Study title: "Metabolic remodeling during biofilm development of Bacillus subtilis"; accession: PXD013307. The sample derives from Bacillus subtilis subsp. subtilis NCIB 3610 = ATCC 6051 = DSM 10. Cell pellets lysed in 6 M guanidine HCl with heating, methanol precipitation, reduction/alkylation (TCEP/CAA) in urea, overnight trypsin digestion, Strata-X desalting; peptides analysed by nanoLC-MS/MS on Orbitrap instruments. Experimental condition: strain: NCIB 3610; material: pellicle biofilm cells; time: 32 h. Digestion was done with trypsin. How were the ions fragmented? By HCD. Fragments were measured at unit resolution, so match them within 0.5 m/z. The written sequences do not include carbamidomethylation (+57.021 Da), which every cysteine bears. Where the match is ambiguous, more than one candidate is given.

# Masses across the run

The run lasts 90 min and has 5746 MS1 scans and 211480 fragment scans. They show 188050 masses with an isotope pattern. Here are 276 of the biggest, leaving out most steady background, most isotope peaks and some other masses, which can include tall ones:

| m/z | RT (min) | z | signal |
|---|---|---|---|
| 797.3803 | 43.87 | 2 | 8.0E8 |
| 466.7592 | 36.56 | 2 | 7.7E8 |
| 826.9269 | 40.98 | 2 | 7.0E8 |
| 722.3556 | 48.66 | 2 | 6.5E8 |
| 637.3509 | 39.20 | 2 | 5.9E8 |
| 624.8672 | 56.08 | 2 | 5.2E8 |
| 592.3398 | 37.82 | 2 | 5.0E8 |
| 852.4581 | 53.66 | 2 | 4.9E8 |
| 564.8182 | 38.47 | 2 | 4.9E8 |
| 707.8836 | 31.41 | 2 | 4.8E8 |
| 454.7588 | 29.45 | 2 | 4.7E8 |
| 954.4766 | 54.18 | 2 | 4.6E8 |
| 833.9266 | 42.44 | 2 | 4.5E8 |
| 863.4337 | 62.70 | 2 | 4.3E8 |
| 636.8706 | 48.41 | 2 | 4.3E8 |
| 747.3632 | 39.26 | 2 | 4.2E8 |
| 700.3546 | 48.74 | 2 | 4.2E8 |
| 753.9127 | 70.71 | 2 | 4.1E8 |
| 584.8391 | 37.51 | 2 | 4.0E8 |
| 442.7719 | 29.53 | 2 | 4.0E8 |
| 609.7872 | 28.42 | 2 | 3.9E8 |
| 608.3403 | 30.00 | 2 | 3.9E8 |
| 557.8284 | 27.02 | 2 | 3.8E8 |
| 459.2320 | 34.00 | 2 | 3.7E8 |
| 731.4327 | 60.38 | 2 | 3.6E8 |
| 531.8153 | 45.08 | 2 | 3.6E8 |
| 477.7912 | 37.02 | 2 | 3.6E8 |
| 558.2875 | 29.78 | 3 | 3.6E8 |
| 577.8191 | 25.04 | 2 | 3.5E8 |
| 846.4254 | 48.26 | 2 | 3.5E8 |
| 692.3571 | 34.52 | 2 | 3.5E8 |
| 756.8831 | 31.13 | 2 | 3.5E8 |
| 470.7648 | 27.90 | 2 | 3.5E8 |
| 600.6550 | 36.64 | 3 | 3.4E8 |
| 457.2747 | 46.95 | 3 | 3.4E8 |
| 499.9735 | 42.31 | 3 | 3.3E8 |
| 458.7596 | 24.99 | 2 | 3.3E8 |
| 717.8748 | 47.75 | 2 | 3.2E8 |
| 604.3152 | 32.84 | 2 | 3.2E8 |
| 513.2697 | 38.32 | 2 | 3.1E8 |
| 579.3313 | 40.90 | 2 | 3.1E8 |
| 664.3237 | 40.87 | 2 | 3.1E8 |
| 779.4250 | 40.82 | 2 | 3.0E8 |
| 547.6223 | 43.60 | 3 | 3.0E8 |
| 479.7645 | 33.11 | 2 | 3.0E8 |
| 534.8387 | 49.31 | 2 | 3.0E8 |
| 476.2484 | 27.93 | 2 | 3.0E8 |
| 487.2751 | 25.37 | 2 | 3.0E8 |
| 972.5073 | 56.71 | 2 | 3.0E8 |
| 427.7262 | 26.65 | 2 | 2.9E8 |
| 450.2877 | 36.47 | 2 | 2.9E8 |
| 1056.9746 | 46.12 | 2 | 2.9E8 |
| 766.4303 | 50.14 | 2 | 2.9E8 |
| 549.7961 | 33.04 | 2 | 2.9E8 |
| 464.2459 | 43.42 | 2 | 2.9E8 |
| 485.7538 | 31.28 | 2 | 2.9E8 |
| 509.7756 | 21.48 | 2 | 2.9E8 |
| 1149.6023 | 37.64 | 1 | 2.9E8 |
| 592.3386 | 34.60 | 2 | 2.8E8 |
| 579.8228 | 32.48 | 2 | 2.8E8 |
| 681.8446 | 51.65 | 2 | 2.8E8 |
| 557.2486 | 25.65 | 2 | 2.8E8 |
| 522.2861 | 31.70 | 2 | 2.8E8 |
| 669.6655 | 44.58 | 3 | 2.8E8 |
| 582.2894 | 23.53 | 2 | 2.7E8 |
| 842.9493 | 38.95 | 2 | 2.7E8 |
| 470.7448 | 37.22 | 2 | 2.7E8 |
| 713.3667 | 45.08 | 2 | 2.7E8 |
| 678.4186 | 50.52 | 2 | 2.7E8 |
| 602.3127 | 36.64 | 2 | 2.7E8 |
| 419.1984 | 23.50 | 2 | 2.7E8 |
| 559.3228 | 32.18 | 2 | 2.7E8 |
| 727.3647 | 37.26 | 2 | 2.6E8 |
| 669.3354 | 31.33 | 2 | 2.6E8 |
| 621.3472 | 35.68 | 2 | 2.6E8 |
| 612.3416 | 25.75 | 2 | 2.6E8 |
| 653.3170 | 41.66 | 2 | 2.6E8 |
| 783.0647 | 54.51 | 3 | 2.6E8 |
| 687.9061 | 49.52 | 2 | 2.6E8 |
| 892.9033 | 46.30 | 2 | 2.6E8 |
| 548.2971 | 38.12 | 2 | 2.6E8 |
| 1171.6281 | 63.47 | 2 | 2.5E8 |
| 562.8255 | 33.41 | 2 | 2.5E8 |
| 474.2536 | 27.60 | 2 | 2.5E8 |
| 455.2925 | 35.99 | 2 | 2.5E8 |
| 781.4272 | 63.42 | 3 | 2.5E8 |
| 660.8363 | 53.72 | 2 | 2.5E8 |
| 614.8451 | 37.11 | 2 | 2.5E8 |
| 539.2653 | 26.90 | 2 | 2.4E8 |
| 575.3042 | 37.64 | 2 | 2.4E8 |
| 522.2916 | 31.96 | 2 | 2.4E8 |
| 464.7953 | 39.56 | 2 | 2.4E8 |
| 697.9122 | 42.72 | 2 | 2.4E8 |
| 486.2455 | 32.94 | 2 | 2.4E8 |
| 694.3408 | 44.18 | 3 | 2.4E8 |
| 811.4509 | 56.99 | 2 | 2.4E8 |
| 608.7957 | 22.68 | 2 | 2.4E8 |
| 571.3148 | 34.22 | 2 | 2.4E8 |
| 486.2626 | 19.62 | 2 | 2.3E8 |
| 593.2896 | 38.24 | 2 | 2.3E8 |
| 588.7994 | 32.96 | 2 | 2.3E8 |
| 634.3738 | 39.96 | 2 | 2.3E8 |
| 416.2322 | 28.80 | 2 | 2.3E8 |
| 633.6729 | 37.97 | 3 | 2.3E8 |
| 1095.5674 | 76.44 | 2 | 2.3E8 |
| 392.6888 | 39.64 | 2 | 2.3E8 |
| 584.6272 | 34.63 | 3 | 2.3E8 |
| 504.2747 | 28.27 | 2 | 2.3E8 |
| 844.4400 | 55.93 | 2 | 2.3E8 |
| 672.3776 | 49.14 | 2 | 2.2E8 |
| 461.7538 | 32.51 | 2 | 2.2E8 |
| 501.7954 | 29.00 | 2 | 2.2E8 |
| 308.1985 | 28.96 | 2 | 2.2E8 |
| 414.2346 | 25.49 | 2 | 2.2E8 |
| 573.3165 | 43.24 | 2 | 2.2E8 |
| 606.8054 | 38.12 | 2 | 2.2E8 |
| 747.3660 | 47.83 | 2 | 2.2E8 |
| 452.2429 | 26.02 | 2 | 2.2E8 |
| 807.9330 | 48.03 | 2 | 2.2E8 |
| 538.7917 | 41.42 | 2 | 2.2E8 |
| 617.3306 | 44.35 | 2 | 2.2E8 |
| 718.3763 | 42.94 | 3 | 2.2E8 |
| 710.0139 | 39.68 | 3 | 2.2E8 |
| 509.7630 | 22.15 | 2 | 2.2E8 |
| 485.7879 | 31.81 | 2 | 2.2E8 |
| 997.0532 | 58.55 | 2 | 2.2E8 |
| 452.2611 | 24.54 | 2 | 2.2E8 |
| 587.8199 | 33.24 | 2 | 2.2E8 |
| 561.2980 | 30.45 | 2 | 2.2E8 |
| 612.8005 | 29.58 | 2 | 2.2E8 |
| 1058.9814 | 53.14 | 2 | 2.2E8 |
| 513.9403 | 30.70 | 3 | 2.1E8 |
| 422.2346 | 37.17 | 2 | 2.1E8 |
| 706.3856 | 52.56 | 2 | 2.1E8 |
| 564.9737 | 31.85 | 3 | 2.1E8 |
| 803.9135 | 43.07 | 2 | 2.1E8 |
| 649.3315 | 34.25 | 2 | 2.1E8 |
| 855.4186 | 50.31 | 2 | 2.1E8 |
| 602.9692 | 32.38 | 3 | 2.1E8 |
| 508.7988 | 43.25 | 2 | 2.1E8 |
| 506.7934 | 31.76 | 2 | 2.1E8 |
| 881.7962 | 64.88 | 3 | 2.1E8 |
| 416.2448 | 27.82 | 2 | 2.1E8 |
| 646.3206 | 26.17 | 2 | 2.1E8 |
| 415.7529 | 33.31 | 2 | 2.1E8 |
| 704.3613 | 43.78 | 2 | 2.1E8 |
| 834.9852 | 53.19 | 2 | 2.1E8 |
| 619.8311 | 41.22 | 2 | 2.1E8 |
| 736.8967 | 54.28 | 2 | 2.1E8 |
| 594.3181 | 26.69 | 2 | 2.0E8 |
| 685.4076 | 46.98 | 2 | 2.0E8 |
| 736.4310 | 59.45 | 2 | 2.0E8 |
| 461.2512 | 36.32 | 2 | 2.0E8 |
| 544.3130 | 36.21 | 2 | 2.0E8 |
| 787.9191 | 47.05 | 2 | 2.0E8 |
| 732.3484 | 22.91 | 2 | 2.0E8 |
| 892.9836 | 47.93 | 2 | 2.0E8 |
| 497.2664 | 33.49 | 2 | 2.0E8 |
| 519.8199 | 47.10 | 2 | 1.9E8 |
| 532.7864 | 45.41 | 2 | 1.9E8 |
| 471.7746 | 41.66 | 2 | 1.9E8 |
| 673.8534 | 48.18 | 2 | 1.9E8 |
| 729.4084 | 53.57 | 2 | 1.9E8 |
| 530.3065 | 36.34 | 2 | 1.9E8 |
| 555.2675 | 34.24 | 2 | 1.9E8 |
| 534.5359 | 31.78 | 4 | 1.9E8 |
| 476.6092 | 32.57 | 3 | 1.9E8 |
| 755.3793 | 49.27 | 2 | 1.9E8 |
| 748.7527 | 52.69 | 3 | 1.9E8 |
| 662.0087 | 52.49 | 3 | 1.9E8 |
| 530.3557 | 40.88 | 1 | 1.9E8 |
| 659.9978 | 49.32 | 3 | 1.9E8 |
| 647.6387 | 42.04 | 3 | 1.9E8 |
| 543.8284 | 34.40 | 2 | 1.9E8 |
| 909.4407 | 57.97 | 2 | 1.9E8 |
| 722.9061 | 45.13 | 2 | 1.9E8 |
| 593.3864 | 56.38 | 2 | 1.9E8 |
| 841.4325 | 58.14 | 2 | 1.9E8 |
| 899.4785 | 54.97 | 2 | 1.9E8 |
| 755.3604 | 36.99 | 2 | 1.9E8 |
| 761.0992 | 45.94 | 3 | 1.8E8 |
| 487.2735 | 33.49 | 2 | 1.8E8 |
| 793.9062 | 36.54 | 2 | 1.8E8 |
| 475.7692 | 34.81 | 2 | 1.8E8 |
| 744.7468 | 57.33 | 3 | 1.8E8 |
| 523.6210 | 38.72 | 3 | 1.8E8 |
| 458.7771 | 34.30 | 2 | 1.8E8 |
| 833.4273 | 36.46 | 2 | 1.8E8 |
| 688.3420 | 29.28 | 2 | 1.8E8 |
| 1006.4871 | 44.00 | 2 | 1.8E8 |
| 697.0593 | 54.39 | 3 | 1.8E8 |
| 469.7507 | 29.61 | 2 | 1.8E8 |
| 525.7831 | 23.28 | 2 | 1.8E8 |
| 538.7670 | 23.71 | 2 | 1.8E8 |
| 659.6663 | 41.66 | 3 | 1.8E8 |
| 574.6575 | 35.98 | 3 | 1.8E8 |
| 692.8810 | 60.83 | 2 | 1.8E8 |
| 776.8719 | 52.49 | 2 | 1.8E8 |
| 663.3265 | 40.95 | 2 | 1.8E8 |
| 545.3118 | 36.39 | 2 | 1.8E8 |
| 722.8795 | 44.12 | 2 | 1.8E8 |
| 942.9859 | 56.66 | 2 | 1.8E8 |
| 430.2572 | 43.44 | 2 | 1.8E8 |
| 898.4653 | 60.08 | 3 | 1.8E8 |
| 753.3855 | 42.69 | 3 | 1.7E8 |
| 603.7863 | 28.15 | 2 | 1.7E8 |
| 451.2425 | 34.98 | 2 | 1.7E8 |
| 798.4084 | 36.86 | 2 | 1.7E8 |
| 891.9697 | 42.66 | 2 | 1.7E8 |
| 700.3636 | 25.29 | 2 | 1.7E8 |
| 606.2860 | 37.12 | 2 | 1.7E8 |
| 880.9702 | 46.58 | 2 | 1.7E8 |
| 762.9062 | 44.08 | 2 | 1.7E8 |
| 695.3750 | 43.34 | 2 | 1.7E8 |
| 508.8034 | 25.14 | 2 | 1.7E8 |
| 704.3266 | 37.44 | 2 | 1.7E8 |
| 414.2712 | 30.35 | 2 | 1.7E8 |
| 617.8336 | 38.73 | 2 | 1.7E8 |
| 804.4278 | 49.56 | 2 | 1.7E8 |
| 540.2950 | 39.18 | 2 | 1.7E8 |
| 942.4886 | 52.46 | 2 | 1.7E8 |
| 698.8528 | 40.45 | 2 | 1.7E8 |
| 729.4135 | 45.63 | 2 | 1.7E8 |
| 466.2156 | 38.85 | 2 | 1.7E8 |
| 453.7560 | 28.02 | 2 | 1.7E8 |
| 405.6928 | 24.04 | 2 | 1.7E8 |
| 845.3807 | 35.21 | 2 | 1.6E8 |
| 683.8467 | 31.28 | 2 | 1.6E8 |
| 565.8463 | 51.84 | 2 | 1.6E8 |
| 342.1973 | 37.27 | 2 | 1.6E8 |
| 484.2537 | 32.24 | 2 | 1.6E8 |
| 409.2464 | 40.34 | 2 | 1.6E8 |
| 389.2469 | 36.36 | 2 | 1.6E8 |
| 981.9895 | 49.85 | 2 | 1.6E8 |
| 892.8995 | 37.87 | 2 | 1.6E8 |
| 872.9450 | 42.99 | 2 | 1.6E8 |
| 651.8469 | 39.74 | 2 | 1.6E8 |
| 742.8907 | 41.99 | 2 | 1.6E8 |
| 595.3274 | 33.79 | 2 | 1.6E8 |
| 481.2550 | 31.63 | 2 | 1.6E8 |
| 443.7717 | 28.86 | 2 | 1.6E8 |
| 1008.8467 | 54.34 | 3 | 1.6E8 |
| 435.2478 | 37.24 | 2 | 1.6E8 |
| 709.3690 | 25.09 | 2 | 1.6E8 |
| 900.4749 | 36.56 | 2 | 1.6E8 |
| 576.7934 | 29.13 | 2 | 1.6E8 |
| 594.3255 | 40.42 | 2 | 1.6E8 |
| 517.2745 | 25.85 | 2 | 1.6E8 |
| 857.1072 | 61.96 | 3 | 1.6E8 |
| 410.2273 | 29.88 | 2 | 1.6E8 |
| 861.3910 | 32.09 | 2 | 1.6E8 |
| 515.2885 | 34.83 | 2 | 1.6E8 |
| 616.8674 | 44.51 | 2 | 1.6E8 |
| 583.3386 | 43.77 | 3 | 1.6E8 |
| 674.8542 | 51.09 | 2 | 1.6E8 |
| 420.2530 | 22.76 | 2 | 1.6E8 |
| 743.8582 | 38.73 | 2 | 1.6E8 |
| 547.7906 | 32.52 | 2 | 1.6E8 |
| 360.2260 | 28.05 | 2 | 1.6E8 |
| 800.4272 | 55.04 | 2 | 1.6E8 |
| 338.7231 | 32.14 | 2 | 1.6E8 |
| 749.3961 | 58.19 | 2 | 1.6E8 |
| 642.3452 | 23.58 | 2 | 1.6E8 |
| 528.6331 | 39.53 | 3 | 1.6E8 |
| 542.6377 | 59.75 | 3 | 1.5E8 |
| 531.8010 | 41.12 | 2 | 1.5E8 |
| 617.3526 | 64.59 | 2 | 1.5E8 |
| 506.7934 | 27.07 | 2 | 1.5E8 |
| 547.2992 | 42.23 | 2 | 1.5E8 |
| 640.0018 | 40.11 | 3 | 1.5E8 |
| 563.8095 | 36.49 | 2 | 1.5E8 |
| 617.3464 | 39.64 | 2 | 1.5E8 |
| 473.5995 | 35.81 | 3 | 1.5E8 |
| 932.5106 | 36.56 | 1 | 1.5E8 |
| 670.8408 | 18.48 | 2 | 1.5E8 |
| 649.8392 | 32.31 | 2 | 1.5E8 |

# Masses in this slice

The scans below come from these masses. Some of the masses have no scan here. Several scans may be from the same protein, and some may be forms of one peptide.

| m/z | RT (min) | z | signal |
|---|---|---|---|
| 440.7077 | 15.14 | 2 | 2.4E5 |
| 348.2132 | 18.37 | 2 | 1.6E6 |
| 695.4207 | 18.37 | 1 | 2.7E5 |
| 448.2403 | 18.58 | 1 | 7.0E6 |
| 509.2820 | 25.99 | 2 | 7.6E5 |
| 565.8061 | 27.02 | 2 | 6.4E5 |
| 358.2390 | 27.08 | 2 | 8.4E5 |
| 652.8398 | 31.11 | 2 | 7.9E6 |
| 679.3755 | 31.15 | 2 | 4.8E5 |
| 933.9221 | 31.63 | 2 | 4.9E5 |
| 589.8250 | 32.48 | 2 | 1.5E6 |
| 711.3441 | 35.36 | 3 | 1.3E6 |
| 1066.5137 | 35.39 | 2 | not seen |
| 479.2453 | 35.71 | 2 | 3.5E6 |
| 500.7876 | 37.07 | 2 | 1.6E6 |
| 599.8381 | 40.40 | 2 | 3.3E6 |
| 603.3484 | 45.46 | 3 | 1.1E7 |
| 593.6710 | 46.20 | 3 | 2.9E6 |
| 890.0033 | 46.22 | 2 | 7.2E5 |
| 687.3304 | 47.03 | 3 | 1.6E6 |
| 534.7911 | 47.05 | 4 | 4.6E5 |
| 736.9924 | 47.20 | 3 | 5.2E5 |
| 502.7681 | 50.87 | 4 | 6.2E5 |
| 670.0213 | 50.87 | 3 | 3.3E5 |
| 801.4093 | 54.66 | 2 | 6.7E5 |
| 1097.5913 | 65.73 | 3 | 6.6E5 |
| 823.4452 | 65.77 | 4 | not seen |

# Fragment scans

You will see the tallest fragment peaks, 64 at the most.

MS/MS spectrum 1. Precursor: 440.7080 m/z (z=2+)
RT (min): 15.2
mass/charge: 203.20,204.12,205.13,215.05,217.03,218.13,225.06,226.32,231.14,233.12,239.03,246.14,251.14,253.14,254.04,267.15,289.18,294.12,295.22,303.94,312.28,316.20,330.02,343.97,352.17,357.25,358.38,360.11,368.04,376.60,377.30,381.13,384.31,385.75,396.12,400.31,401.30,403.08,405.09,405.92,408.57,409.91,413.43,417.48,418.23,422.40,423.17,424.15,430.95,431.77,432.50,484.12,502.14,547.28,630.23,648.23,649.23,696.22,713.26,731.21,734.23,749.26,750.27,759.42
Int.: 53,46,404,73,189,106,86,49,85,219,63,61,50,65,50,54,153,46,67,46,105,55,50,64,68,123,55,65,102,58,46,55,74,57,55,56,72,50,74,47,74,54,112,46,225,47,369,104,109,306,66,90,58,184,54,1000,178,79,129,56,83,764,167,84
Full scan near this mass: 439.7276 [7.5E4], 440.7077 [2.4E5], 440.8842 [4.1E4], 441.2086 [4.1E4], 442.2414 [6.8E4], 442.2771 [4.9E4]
Likeliest peptide: MTTEEAAK [99%]
Protein: Choline dehydrogenase (gbsB, P71017)
Explained peaks: 205.13 -> a2, 215.05 -> b2-18, 218.13 -> y2, 233.12 -> b2, 289.18 -> y3, 418.23 -> y4, 431.77 -> prec-18^2, 547.28 -> y5, 648.23 -> y6, 649.23 -> y6+i, 734.23 -> b7, 749.26 -> y7, 750.27 -> y7+i

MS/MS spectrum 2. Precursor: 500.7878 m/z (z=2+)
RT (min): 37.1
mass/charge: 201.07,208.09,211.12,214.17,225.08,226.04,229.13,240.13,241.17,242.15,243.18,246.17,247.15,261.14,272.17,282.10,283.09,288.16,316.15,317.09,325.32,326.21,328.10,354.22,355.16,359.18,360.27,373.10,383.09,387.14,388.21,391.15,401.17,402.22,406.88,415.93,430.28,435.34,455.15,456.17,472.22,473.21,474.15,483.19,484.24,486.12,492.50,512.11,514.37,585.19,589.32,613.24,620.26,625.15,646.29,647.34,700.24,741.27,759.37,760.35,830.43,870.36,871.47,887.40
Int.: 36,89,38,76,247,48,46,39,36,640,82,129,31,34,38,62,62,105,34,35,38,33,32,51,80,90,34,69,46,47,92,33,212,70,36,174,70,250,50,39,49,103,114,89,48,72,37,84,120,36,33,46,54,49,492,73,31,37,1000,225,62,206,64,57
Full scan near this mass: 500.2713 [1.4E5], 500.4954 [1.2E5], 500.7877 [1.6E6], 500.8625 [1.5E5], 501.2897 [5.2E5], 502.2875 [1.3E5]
Likeliest peptide: LQIGDDLVK [99%]
Protein: Uncharacterized protein YhgE (yhgE, P32399)
Explained peaks: 214.17 -> a2, 225.08 -> b2-17, 242.15 -> b2, 246.17 -> y2, 355.16 -> b3, 359.18 -> y3, 435.34 -> y8-18^2, 474.15 -> y4, 589.32 -> y5, 625.15 -> b6-17, 646.29 -> y6, 647.34 -> y6+i, 759.37 -> y7, 760.35 -> y7+i, 870.36 -> y8-17, 871.47 -> y8-17+i, 887.40 -> y8

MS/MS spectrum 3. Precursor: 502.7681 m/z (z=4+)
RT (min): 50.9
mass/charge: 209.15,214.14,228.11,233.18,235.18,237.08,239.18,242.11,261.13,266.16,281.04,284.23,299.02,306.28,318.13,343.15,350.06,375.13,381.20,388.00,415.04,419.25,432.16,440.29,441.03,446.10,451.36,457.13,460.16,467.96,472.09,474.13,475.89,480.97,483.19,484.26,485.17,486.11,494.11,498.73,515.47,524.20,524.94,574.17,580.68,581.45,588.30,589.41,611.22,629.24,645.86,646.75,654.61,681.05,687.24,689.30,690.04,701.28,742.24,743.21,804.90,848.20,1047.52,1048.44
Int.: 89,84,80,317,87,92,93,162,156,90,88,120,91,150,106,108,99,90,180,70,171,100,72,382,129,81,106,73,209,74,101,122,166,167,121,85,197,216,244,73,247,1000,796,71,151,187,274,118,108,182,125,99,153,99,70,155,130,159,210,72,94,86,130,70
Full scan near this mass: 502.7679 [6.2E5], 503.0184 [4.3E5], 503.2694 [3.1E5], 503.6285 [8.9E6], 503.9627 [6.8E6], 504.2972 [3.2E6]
Likeliest peptide: VQDMGGLFIPAHIFTPHK [99%]
Protein: Uncharacterized protein YqxK (yqxK, P38423)
Explained peaks: 228.11 -> b2, 266.16 -> y2-18 or b5^2, 284.23 -> y2, 343.15 -> b3, 350.06 -> y9^3, 381.20 -> y3, 440.29 -> y7^2, 457.13 -> b4-17, 474.13 -> b4, 475.89 -> y8^2, 524.20 -> y9^2, 580.68 -> y10^2, 588.30 -> b6, 589.41 -> b6+i, 629.24 -> y5, 654.61 -> y11^2, 701.28 -> b7, 742.24 -> y6, 743.21 -> y6+i, 848.20 -> b8, 1047.52 -> y9, 1048.44 -> y9+i

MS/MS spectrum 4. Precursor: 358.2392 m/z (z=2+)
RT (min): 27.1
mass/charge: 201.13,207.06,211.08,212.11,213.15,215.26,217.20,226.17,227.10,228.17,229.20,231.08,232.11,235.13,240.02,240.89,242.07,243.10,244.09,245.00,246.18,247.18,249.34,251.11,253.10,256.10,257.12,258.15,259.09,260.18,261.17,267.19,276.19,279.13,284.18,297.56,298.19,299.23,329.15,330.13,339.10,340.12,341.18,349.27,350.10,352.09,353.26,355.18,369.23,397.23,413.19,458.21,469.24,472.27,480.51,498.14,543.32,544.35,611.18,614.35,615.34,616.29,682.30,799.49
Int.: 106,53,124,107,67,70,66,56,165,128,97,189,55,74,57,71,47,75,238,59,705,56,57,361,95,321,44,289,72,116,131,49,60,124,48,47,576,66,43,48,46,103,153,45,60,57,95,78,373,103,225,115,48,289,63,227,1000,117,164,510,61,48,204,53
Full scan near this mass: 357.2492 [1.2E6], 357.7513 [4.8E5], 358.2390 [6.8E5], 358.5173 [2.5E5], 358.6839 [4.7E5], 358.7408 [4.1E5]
Likeliest peptide: TAALIVK [70%]
Protein: Uncharacterized protein YqxK (yqxK, P38423), if the peptide is right
Explained peaks: 226.17 -> b3-18, 244.09 -> b3, 246.18 -> y2, 329.15 -> a4, 339.10 -> b4-18, 341.18 -> y3-18, 472.27 -> y4, 543.32 -> y5, 544.35 -> y5+i, 614.35 -> y6, 615.34 -> y6+i

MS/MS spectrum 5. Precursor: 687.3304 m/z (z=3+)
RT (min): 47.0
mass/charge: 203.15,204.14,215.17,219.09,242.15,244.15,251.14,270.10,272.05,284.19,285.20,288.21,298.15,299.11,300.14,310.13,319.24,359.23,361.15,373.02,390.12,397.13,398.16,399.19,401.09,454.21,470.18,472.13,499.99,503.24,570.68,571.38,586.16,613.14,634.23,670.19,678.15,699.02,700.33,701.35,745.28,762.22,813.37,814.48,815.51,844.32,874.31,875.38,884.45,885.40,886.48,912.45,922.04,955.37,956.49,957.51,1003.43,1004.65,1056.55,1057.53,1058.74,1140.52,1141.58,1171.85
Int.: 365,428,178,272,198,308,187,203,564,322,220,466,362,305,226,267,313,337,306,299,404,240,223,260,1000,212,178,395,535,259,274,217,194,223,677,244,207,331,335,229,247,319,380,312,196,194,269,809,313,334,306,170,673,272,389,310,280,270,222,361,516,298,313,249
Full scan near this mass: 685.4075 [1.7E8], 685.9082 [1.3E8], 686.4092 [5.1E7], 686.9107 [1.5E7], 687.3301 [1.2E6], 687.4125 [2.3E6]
Likeliest peptide: none found

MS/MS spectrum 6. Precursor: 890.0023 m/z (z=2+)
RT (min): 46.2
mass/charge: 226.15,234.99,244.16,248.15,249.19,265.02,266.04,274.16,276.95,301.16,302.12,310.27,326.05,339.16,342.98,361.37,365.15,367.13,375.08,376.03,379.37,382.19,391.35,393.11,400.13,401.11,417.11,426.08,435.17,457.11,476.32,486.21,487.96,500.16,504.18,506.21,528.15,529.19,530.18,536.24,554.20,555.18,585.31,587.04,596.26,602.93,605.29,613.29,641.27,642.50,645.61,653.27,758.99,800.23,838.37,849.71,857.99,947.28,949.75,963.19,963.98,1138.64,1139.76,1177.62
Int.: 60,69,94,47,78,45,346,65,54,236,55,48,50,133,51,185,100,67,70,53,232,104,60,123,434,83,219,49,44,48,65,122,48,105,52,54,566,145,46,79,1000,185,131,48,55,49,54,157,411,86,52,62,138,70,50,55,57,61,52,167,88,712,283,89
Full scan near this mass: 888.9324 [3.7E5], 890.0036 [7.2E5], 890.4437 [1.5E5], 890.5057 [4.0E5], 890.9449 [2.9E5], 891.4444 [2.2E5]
Likeliest peptide: YVHQIPLQFVPGVGPK [98%]
Protein: Uncharacterized protein YqxK (yqxK, P38423)
Explained peaks: 226.15 -> y2-18, 234.99 -> a2, 244.16 -> y2, 301.16 -> y3, 382.19 -> y4-18 or b3-18, 400.13 -> b3 or y4, 457.11 -> y5, 500.16 -> a4, 528.15 -> b4, 529.19 -> b4+i, 536.24 -> y6-18, 554.20 -> y6, 555.18 -> y6+i, 613.29 -> a5, 641.27 -> b5, 653.27 -> y7, 758.99 -> y14^2, 1138.64 -> y11, 1139.76 -> y11+i

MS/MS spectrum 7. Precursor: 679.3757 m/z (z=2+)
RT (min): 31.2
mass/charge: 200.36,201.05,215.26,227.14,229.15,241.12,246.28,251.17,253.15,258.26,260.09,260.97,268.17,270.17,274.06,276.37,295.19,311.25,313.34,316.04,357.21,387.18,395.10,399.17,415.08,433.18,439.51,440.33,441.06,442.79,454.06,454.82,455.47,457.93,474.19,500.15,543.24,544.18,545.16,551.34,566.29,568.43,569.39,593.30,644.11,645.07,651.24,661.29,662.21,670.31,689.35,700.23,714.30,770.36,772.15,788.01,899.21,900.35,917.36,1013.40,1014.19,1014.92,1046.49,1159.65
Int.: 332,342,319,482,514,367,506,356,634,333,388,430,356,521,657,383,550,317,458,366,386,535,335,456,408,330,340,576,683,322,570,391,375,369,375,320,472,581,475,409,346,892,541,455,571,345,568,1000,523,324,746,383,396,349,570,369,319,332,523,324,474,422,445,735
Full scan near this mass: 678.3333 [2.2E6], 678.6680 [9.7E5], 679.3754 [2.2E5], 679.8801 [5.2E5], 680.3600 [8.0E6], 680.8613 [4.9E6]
Likeliest peptide: no confident match

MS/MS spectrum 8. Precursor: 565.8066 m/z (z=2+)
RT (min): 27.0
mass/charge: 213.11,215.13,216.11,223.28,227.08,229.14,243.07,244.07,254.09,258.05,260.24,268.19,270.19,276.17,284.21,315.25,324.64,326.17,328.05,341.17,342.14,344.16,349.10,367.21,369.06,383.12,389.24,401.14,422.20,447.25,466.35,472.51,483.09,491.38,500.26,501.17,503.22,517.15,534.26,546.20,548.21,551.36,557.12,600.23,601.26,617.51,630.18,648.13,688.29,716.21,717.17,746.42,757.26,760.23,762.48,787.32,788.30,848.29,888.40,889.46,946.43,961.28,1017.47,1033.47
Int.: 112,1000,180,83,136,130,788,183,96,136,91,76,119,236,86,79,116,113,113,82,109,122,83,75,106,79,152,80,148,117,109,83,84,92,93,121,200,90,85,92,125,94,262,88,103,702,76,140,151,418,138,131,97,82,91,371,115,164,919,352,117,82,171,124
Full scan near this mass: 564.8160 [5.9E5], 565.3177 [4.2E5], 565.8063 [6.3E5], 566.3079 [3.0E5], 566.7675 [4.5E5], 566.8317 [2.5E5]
Likeliest peptide: LETAVNNLEK [99%]
Protein: Uncharacterized protein YhgE (yhgE, P32399)
Explained peaks: 215.13 -> a2, 243.07 -> b2, 258.05 -> y2-18, 276.17 -> y2, 326.17 -> b3-18, 344.16 -> b3, 389.24 -> y3, 503.22 -> y4, 600.23 -> y5-17 or a6, 617.51 -> y5, 716.21 -> y6, 717.17 -> y6+i, 787.32 -> y7, 788.30 -> y7+i, 888.40 -> y8, 889.46 -> y8+i, 1017.47 -> y9

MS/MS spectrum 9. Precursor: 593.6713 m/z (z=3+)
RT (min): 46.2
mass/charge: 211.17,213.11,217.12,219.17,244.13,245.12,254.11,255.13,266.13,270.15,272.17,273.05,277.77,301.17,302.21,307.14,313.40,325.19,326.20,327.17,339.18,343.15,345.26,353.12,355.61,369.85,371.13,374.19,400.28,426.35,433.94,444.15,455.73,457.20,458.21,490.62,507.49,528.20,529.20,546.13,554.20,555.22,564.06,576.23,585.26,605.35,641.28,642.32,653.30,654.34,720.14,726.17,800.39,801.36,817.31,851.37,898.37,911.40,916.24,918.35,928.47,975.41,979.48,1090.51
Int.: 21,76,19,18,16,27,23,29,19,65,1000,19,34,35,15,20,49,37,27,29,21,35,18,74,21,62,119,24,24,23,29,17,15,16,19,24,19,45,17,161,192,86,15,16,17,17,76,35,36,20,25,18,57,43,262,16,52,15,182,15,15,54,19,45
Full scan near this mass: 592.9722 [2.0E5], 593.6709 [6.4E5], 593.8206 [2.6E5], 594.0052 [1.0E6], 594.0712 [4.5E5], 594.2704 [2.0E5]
Same neutral mass as scan 6, at another charge and at about the same time. Recurring here: that scan's b4, b5, y3, y6 and y7.
Likeliest peptide: YVHQIPLQFVPGVGPK [99%]
Protein: Uncharacterized protein YqxK (yqxK, P38423)
Explained peaks: 245.12 -> b2-18, 277.77 -> y6^2, 301.17 -> y3, 327.17 -> y7^2, 426.35 -> b7^2, 528.20 -> b4, 529.20 -> b4+i, 554.20 -> y6, 555.22 -> y6+i, 641.28 -> b5, 642.32 -> b5+i, 653.30 -> y7, 654.34 -> y7+i, 800.39 -> y8, 817.31 -> b15^2, 928.47 -> y9, 979.48 -> b8

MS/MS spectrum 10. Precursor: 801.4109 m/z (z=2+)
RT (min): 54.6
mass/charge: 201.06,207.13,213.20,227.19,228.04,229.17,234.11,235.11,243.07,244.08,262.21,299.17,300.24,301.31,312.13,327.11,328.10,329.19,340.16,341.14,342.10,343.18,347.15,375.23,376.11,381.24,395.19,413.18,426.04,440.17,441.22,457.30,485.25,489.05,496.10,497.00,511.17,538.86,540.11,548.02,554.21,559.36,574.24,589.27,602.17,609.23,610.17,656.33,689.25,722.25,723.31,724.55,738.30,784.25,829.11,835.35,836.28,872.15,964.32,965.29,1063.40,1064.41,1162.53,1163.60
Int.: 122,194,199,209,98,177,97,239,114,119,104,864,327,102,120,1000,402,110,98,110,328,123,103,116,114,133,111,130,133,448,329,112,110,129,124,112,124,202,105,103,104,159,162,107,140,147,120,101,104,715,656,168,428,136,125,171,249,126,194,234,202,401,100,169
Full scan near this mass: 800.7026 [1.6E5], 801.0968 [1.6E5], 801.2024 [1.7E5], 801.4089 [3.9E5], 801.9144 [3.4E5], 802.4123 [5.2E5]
Likeliest peptide: YYLVVEIPEDFSK [99%]
Protein: Uncharacterized protein YhgE (yhgE, P32399)
Explained peaks: 234.11 -> y2, 299.17 -> a2, 327.11 -> b2, 381.24 -> y3, 440.17 -> b3, 496.10 -> y4, 511.17 -> a4, 722.25 -> y6, 835.35 -> y7, 964.32 -> y8, 1063.40 -> y9, 1162.53 -> y10

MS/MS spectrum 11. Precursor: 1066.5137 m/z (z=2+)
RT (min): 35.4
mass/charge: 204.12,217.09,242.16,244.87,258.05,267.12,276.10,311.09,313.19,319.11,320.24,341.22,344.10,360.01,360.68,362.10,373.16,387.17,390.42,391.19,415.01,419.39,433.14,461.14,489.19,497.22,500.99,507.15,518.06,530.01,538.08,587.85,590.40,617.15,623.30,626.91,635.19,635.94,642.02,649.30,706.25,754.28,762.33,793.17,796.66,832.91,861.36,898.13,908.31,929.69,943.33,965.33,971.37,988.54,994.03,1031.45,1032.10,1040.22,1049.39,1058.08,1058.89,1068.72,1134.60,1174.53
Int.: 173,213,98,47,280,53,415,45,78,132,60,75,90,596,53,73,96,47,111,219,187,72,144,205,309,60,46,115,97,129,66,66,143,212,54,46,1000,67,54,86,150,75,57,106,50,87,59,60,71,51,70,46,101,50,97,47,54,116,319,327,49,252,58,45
Likeliest peptide: AIGVEATHEGSVLDYEAADGK [99%]
Protein: Choline dehydrogenase (gbsB, P71017)
Explained peaks: 204.12 -> y2, 242.16 -> b3, 313.19 -> a4, 319.11 -> y3, 341.22 -> b4, 373.16 -> y4-17, 390.42 -> y4, 461.14 -> y5, 590.40 -> y6, 908.31 -> b9

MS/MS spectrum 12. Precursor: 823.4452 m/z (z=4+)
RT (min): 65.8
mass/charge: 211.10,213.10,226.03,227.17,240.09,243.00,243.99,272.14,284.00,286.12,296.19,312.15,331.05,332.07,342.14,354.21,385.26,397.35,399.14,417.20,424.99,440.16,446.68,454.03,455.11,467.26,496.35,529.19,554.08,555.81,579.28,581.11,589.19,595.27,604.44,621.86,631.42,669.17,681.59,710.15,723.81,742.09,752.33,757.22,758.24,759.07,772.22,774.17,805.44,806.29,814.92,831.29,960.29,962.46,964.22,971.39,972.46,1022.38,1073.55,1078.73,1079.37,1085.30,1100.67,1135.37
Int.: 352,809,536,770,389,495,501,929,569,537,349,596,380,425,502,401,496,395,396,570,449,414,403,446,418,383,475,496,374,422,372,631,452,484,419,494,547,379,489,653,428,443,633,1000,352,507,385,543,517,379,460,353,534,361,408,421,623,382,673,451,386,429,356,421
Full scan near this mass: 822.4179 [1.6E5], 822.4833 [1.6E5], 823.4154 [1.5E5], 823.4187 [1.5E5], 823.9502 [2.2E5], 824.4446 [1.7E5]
Likeliest peptide: KLPQVDAPDFDQILSQLPTADQLPDIATIK [90%]
Protein: Uncharacterized protein YhgE (yhgE, P32399)
Explained peaks: 467.26 -> b4, 752.33 -> b7

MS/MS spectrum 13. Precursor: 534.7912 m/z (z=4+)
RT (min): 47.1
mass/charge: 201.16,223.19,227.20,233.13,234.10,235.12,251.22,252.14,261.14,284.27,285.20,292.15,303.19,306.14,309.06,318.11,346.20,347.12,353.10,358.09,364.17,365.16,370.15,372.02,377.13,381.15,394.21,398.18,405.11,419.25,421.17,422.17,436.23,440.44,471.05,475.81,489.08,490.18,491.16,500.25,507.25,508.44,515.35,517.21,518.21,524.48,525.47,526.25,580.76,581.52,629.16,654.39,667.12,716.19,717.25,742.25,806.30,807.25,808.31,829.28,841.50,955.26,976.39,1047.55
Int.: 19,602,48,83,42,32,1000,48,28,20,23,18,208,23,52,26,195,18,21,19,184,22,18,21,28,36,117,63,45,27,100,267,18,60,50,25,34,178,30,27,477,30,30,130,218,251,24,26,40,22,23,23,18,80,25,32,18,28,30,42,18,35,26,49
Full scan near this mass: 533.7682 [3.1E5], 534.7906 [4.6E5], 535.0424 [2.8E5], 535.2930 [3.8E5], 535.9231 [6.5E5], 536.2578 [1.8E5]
Compared with scan 3, the neutral mass is about 128.09 Da heavier. Recurring here: that scan's y3, y6, y9, y9^2, y10^2 and y11^2. Moved by the same mass: scan 3's b3 to 471.05 (b4 here), b6 to 716.19 (b7 here), b7 to 829.28 (b8 here), b8 to 976.39 (b9 here).
Likeliest peptide: KVQDMGGLFIPAHIFTPHK [99%]
Protein: Uncharacterized protein YqxK (yqxK, P38423)
Explained peaks: 364.17 -> y3-17, 365.16 -> y3-17+i, 381.15 -> y3, 471.05 -> b4, 524.48 -> y9^2, 580.76 -> y10^2, 654.39 -> y11^2, 716.19 -> b7, 717.25 -> b7+i, 742.25 -> y6, 829.28 -> b8, 976.39 -> b9, 1047.55 -> y9

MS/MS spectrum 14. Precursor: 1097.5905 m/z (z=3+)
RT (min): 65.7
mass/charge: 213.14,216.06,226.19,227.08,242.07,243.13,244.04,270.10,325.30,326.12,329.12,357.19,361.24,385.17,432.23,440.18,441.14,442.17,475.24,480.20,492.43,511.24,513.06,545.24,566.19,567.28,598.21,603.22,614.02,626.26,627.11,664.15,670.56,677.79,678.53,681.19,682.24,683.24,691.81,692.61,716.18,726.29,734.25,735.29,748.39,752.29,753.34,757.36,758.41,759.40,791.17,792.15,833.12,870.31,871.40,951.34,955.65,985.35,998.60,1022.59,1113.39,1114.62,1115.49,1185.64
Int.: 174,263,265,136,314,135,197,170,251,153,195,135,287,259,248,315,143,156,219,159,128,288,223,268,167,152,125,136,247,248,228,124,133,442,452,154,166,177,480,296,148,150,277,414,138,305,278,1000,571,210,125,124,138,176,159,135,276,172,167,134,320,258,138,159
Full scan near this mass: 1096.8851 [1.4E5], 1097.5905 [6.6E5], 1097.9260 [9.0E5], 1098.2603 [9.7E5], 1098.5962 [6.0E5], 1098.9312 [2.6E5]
Likeliest peptide: KLPQVDAPDFDQILSQLPTADQLPDIATIK [99%]
Protein: Uncharacterized protein YhgE (yhgE, P32399)
Explained peaks: 242.07 -> b2, 361.24 -> y3, 432.23 -> y4, 545.24 -> y5, 566.19 -> b5, 677.79 -> b12^2, 691.81 -> y13^2, 734.25 -> b13^2 or b7-18, 735.29 -> b7-17, 748.39 -> y14^2, 752.29 -> b7, 757.36 -> y7, 758.41 -> y7+i, 870.31 -> y8, 998.60 -> y9, 1113.39 -> y10

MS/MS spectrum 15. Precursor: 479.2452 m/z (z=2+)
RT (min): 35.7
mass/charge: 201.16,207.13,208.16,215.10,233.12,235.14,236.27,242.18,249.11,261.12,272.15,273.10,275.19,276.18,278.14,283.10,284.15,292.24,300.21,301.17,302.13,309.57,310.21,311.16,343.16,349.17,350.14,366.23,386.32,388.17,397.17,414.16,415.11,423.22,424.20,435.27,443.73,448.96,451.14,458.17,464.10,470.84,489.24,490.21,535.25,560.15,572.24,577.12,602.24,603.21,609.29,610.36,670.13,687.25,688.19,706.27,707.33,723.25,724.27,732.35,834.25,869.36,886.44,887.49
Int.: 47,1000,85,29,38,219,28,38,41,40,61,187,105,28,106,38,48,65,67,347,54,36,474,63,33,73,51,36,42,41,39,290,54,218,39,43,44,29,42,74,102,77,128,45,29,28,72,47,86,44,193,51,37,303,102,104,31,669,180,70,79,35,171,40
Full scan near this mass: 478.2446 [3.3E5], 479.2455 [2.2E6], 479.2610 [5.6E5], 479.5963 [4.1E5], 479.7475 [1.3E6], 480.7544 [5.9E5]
Likeliest peptide: AYNWIYK [99%]
Protein: Choline dehydrogenase (gbsB, P71017)
Explained peaks: 207.13 -> a2, 235.14 -> b2, 292.24 -> y2-18, 310.21 -> y2, 349.17 -> b3, 423.22 -> y3, 424.20 -> y3+i, 443.73 -> y6^2, 535.25 -> b4, 609.29 -> y4, 610.36 -> y4+i, 706.27 -> y5-17, 707.33 -> y5-17+i, 723.25 -> y5, 724.27 -> y5+i, 886.44 -> y6, 887.49 -> y6+i

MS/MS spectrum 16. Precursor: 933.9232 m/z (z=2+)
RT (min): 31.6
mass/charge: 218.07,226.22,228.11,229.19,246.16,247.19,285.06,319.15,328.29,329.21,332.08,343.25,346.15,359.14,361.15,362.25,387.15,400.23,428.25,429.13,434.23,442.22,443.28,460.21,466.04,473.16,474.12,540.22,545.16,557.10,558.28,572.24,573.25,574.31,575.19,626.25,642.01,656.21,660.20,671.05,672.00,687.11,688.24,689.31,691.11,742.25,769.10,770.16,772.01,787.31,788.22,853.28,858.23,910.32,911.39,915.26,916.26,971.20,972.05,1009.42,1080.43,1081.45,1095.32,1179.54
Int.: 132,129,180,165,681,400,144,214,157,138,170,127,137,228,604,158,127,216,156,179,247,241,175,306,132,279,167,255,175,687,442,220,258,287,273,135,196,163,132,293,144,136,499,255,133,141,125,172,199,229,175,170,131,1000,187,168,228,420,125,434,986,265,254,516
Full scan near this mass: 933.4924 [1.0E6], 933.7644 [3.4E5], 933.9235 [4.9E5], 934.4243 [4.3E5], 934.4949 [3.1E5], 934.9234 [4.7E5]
Likeliest peptide: ENCNGLVAVGGGSSMDTAK [99%]
Protein: Choline dehydrogenase (gbsB, P71017)
Explained peaks: 218.07 -> y2, 319.15 -> y3, 387.15 -> b3-17, 434.23 -> y4, 557.10 -> b5-18, 575.19 -> b5, 660.20 -> a6, 688.24 -> b6, 689.31 -> b6+i, 787.31 -> b7, 853.28 -> y9, 858.23 -> b8, 910.32 -> y10, 911.39 -> y10+i, 1009.42 -> y11, 1080.43 -> y12, 1081.45 -> y12+i, 1179.54 -> y13

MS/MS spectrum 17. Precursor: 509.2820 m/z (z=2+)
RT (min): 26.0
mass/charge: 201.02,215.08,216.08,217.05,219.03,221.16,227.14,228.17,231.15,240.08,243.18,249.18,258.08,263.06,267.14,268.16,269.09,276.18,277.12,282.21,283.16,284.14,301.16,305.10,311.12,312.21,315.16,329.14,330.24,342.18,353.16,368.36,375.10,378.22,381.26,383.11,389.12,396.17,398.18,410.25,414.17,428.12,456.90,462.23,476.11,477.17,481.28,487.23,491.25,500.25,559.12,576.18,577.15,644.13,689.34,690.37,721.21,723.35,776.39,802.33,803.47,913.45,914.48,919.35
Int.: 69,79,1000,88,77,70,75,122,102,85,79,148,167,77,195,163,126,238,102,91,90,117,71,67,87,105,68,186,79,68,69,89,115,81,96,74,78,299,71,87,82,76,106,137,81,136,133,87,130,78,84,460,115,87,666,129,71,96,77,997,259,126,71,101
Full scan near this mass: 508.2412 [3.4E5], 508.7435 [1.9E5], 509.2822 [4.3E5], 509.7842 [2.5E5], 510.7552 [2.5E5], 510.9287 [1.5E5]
Likeliest peptide: SQLINSVEK [95%]
Protein: Uncharacterized protein YhgE (yhgE, P32399)
Explained peaks: 216.08 -> b2, 258.08 -> y2-18, 276.18 -> y2, 301.16 -> a3, 311.12 -> b3-18, 312.21 -> b3-17, 329.14 -> b3, 375.10 -> y3, 462.23 -> y4, 500.25 -> prec-18^2, 576.18 -> y5, 577.15 -> y5+i, 689.34 -> y6, 690.37 -> y6+i, 802.33 -> y7, 803.47 -> y7+i, 913.45 -> y8-17, 914.48 -> y8-17+i

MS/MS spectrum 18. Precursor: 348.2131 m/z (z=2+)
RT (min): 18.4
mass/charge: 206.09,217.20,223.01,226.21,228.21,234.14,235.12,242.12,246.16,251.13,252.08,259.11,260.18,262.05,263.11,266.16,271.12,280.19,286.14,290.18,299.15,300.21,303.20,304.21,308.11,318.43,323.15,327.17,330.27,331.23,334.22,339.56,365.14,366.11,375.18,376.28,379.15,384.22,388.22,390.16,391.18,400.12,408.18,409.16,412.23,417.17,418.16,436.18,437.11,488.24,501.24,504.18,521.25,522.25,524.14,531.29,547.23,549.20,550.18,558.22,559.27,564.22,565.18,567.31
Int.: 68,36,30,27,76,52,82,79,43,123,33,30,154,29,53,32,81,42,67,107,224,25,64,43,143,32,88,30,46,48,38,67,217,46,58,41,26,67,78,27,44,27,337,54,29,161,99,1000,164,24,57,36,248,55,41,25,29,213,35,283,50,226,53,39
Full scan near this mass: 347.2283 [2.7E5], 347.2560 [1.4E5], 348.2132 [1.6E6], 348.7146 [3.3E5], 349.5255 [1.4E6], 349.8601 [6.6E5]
Likeliest peptide: HGIGAIK [99%]
Protein: Choline dehydrogenase (gbsB, P71017)
Explained peaks: 251.13 -> y5^2, 260.18 -> y2, 290.18 -> b3-18, 308.11 -> b3, 331.23 -> y3, 365.14 -> b4, 366.11 -> b4+i, 388.22 -> y4, 408.18 -> a5, 436.18 -> b5, 437.11 -> b5+i, 501.24 -> y5, 521.25 -> a6, 531.29 -> b6-18, 549.20 -> b6, 550.18 -> b6+i, 558.22 -> y6, 559.27 -> y6+i

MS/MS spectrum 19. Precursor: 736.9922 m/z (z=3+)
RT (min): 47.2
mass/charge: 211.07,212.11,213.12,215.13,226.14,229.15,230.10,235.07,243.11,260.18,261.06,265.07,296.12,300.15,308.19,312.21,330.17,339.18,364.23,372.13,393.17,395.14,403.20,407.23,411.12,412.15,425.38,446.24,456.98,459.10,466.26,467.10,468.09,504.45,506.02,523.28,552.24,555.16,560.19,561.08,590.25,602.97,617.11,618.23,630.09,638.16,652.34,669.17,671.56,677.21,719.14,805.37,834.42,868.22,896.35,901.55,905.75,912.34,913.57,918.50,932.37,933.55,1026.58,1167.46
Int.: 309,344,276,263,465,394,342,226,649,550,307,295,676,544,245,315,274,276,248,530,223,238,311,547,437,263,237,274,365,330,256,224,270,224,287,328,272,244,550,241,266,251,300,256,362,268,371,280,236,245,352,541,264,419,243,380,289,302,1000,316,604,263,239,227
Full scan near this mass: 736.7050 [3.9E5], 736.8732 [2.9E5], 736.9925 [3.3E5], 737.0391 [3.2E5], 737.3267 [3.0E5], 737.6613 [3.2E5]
Likeliest peptide: DNNNFDWHFSNDLDQSLK [90%]
Protein: Uncharacterized protein YhgE (yhgE, P32399)
Explained peaks: 260.18 -> y2, 330.17 -> y3-17, 590.25 -> y5, 652.34 -> y11^2, 868.22 -> b14^2, 932.37 -> y8

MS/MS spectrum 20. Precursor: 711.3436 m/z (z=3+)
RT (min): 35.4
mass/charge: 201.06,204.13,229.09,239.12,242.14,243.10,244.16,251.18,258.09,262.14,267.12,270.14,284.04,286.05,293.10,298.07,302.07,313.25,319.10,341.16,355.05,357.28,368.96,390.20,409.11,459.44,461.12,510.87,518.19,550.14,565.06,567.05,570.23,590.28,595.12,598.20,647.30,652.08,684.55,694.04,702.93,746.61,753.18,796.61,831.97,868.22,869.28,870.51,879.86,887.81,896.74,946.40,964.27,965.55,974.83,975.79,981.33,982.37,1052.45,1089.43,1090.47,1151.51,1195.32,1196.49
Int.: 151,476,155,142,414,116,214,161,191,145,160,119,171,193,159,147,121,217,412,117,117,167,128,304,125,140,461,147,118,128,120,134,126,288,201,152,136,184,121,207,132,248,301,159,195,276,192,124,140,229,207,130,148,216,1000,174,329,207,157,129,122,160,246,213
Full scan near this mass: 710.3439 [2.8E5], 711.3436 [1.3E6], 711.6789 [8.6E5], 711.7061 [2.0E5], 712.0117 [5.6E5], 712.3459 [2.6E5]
The same neutral mass as scan 11, at another charge and at about the same time. The peaks in common include scan 11's b3, b4, y2, y3, y4, y5 and y6.
Likeliest peptide: AIGVEATHEGSVLDYEAADGK [99%]
Protein: Choline dehydrogenase (gbsB, P71017)
Explained peaks: 204.13 -> y2, 242.14 -> b3, 302.07 -> y3-17, 319.10 -> y3, 341.16 -> b4, 390.20 -> y4, 461.12 -> y5, 590.28 -> y6, 598.20 -> y17^3, 753.18 -> y7, 796.61 -> y15^2, 831.97 -> y16^2, 868.22 -> y8, 869.28 -> y8+i, 896.74 -> y17^2, 946.40 -> y18^2, 974.83 -> y19^2, 981.33 -> y9, 982.37 -> y9+i, 1052.45 -> b11, 1151.51 -> b12

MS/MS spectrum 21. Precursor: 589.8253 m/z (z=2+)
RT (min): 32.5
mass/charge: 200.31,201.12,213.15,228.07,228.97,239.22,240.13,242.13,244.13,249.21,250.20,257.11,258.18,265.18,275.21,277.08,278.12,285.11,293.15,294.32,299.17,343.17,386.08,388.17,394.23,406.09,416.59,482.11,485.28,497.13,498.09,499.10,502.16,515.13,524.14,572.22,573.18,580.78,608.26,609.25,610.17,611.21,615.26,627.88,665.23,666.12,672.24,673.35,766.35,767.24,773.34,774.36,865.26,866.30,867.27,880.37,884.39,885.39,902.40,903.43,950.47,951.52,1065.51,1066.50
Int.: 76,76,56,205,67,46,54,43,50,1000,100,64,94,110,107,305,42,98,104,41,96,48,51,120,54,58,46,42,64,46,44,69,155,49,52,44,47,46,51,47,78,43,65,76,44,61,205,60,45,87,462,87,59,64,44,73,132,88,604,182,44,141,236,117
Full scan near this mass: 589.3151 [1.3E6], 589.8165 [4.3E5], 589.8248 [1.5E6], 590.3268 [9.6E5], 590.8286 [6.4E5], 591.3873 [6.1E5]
Likeliest peptide: IYETGLNLQK [99%]
Protein: Uncharacterized protein YqxK (yqxK, P38423)
Explained peaks: 249.21 -> a2, 257.11 -> y2-18, 275.21 -> y2, 277.08 -> b2, 388.17 -> y3, 406.09 -> b3, 485.28 -> y4-17, 502.16 -> y4, 580.78 -> prec-18^2, 615.26 -> y5, 672.24 -> y6, 673.35 -> y6+i, 773.34 -> y7, 774.36 -> y7+i, 884.39 -> y8-18, 902.40 -> y8, 903.43 -> y8+i, 1065.51 -> y9, 1066.50 -> y9+i

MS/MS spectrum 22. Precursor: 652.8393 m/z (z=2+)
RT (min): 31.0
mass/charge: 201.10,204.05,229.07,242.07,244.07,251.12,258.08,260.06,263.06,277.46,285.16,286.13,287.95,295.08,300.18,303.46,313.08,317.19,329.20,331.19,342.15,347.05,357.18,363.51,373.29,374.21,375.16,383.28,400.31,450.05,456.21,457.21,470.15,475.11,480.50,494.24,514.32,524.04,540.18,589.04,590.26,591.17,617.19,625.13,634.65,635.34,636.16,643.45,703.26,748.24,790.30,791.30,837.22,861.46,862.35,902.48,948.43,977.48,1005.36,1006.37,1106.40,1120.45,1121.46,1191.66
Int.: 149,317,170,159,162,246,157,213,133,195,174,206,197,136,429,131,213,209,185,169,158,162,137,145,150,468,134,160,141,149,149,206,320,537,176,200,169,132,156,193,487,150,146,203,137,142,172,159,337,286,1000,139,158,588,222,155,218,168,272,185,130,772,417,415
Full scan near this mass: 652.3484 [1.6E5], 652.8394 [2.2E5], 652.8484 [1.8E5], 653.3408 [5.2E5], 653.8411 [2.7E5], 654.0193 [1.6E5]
Likeliest peptide: LADGSASLDTGLGK [99%]
Protein: Uncharacterized protein YhgE (yhgE, P32399)
Explained peaks: 204.05 -> y2, 300.18 -> b3, 317.19 -> y3, 329.20 -> a4, 357.18 -> b4, 374.21 -> y4, 375.16 -> y4+i, 457.21 -> y5-18, 475.11 -> y5, 590.26 -> y6, 591.17 -> y6+i, 703.26 -> y7, 790.30 -> y8, 791.30 -> y8+i, 861.46 -> y9, 862.35 -> y9+i, 948.43 -> y10, 1005.36 -> y11, 1006.37 -> y11+i, 1120.45 -> y12, 1121.46 -> y12+i, 1191.66 -> y13

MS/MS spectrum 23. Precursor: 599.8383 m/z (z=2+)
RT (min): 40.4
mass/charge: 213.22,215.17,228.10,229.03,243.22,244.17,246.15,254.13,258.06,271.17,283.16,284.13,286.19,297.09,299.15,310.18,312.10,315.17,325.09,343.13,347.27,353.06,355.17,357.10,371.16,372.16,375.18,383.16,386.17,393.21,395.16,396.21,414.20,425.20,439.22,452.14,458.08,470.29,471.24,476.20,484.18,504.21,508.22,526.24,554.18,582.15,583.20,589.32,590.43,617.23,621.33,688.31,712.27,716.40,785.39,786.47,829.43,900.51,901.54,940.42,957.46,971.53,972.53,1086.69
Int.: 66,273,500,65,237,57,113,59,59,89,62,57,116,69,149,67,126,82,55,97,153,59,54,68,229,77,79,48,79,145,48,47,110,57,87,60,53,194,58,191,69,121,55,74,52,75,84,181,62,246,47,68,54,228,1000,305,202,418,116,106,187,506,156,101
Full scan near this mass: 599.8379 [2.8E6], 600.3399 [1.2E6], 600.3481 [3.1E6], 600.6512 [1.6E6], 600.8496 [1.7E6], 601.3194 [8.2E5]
Likeliest peptide: AGVADPVIESLK [99%]
Protein: Choline dehydrogenase (gbsB, P71017)
Explained peaks: 228.10 -> b3, 243.22 -> y2-17, 271.17 -> a4, 299.15 -> b4, 347.27 -> y3, 386.17 -> a5, 393.21 -> y7^2, 414.20 -> b5, 476.20 -> y4, 589.32 -> y5, 590.43 -> y5+i, 785.39 -> y7, 786.47 -> y7+i, 900.51 -> y8, 901.54 -> y8+i, 971.53 -> y9, 972.53 -> y9+i

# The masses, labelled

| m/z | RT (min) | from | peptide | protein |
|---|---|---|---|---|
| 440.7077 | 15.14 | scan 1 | MTTEEAAK | gbsB |
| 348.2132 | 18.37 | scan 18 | HGIGAIK | gbsB |
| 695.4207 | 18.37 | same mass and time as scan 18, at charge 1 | HGIGAIK | gbsB |
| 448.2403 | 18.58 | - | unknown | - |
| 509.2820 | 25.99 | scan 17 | SQLINSVEK | yhgE |
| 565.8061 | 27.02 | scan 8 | LETAVNNLEK | yhgE |
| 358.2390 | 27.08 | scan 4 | TAALIVK (uncertain) | yqxK, if the peptide is right |
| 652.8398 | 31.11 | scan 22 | LADGSASLDTGLGK | yhgE |
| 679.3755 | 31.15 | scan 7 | unknown | - |
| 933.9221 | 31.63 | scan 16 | ENCNGLVAVGGGSSMDTAK | gbsB |
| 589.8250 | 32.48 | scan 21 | IYETGLNLQK | yqxK |
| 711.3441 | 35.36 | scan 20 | AIGVEATHEGSVLDYEAADGK | gbsB |
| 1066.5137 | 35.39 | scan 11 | AIGVEATHEGSVLDYEAADGK | gbsB |
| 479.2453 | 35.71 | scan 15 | AYNWIYK | gbsB |
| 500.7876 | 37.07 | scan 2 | LQIGDDLVK | yhgE |
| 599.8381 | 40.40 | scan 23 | AGVADPVIESLK | gbsB |
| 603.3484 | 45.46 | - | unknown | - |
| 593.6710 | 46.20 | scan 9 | YVHQIPLQFVPGVGPK | yqxK |
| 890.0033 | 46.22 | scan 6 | YVHQIPLQFVPGVGPK | yqxK |
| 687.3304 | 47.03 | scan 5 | unknown | - |
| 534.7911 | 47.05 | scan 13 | KVQDMGGLFIPAHIFTPHK | yqxK |
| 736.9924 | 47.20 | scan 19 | DNNNFDWHFSNDLDQSLK | yhgE |
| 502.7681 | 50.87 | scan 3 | VQDMGGLFIPAHIFTPHK | yqxK |
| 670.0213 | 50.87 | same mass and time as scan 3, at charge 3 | VQDMGGLFIPAHIFTPHK | yqxK |
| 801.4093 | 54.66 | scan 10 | YYLVVEIPEDFSK | yhgE |
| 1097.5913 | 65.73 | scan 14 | KLPQVDAPDFDQILSQLPTADQLPDIATIK | yhgE |
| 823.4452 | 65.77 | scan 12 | KLPQVDAPDFDQILSQLPTADQLPDIATIK | yhgE |

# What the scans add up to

- Scans 1, 11, 15, 16, 18, 20 and 23: 6 peptides of Choline dehydrogenase (gbsB, P71017). These scans cover residues 24-30, 55-66, 97-136, 327-334 and 386-392 of its 402 residues.
- Scans 2, 8, 10, 12, 14, 17, 19 and 22: 7 peptides of Uncharacterized protein YhgE (yhgE, P32399). These scans cover residues 67-75, 79-96, 103-115, 321-330, 372-410 and 517-530 of its 775 residues.
- Scans 3, 6, 9, 13 and 21: 4 peptides of Uncharacterized protein YqxK (yqxK, P38423). These scans cover residues 135-163 and 313-328 of its 387 residues. Scan 4 may belong here too.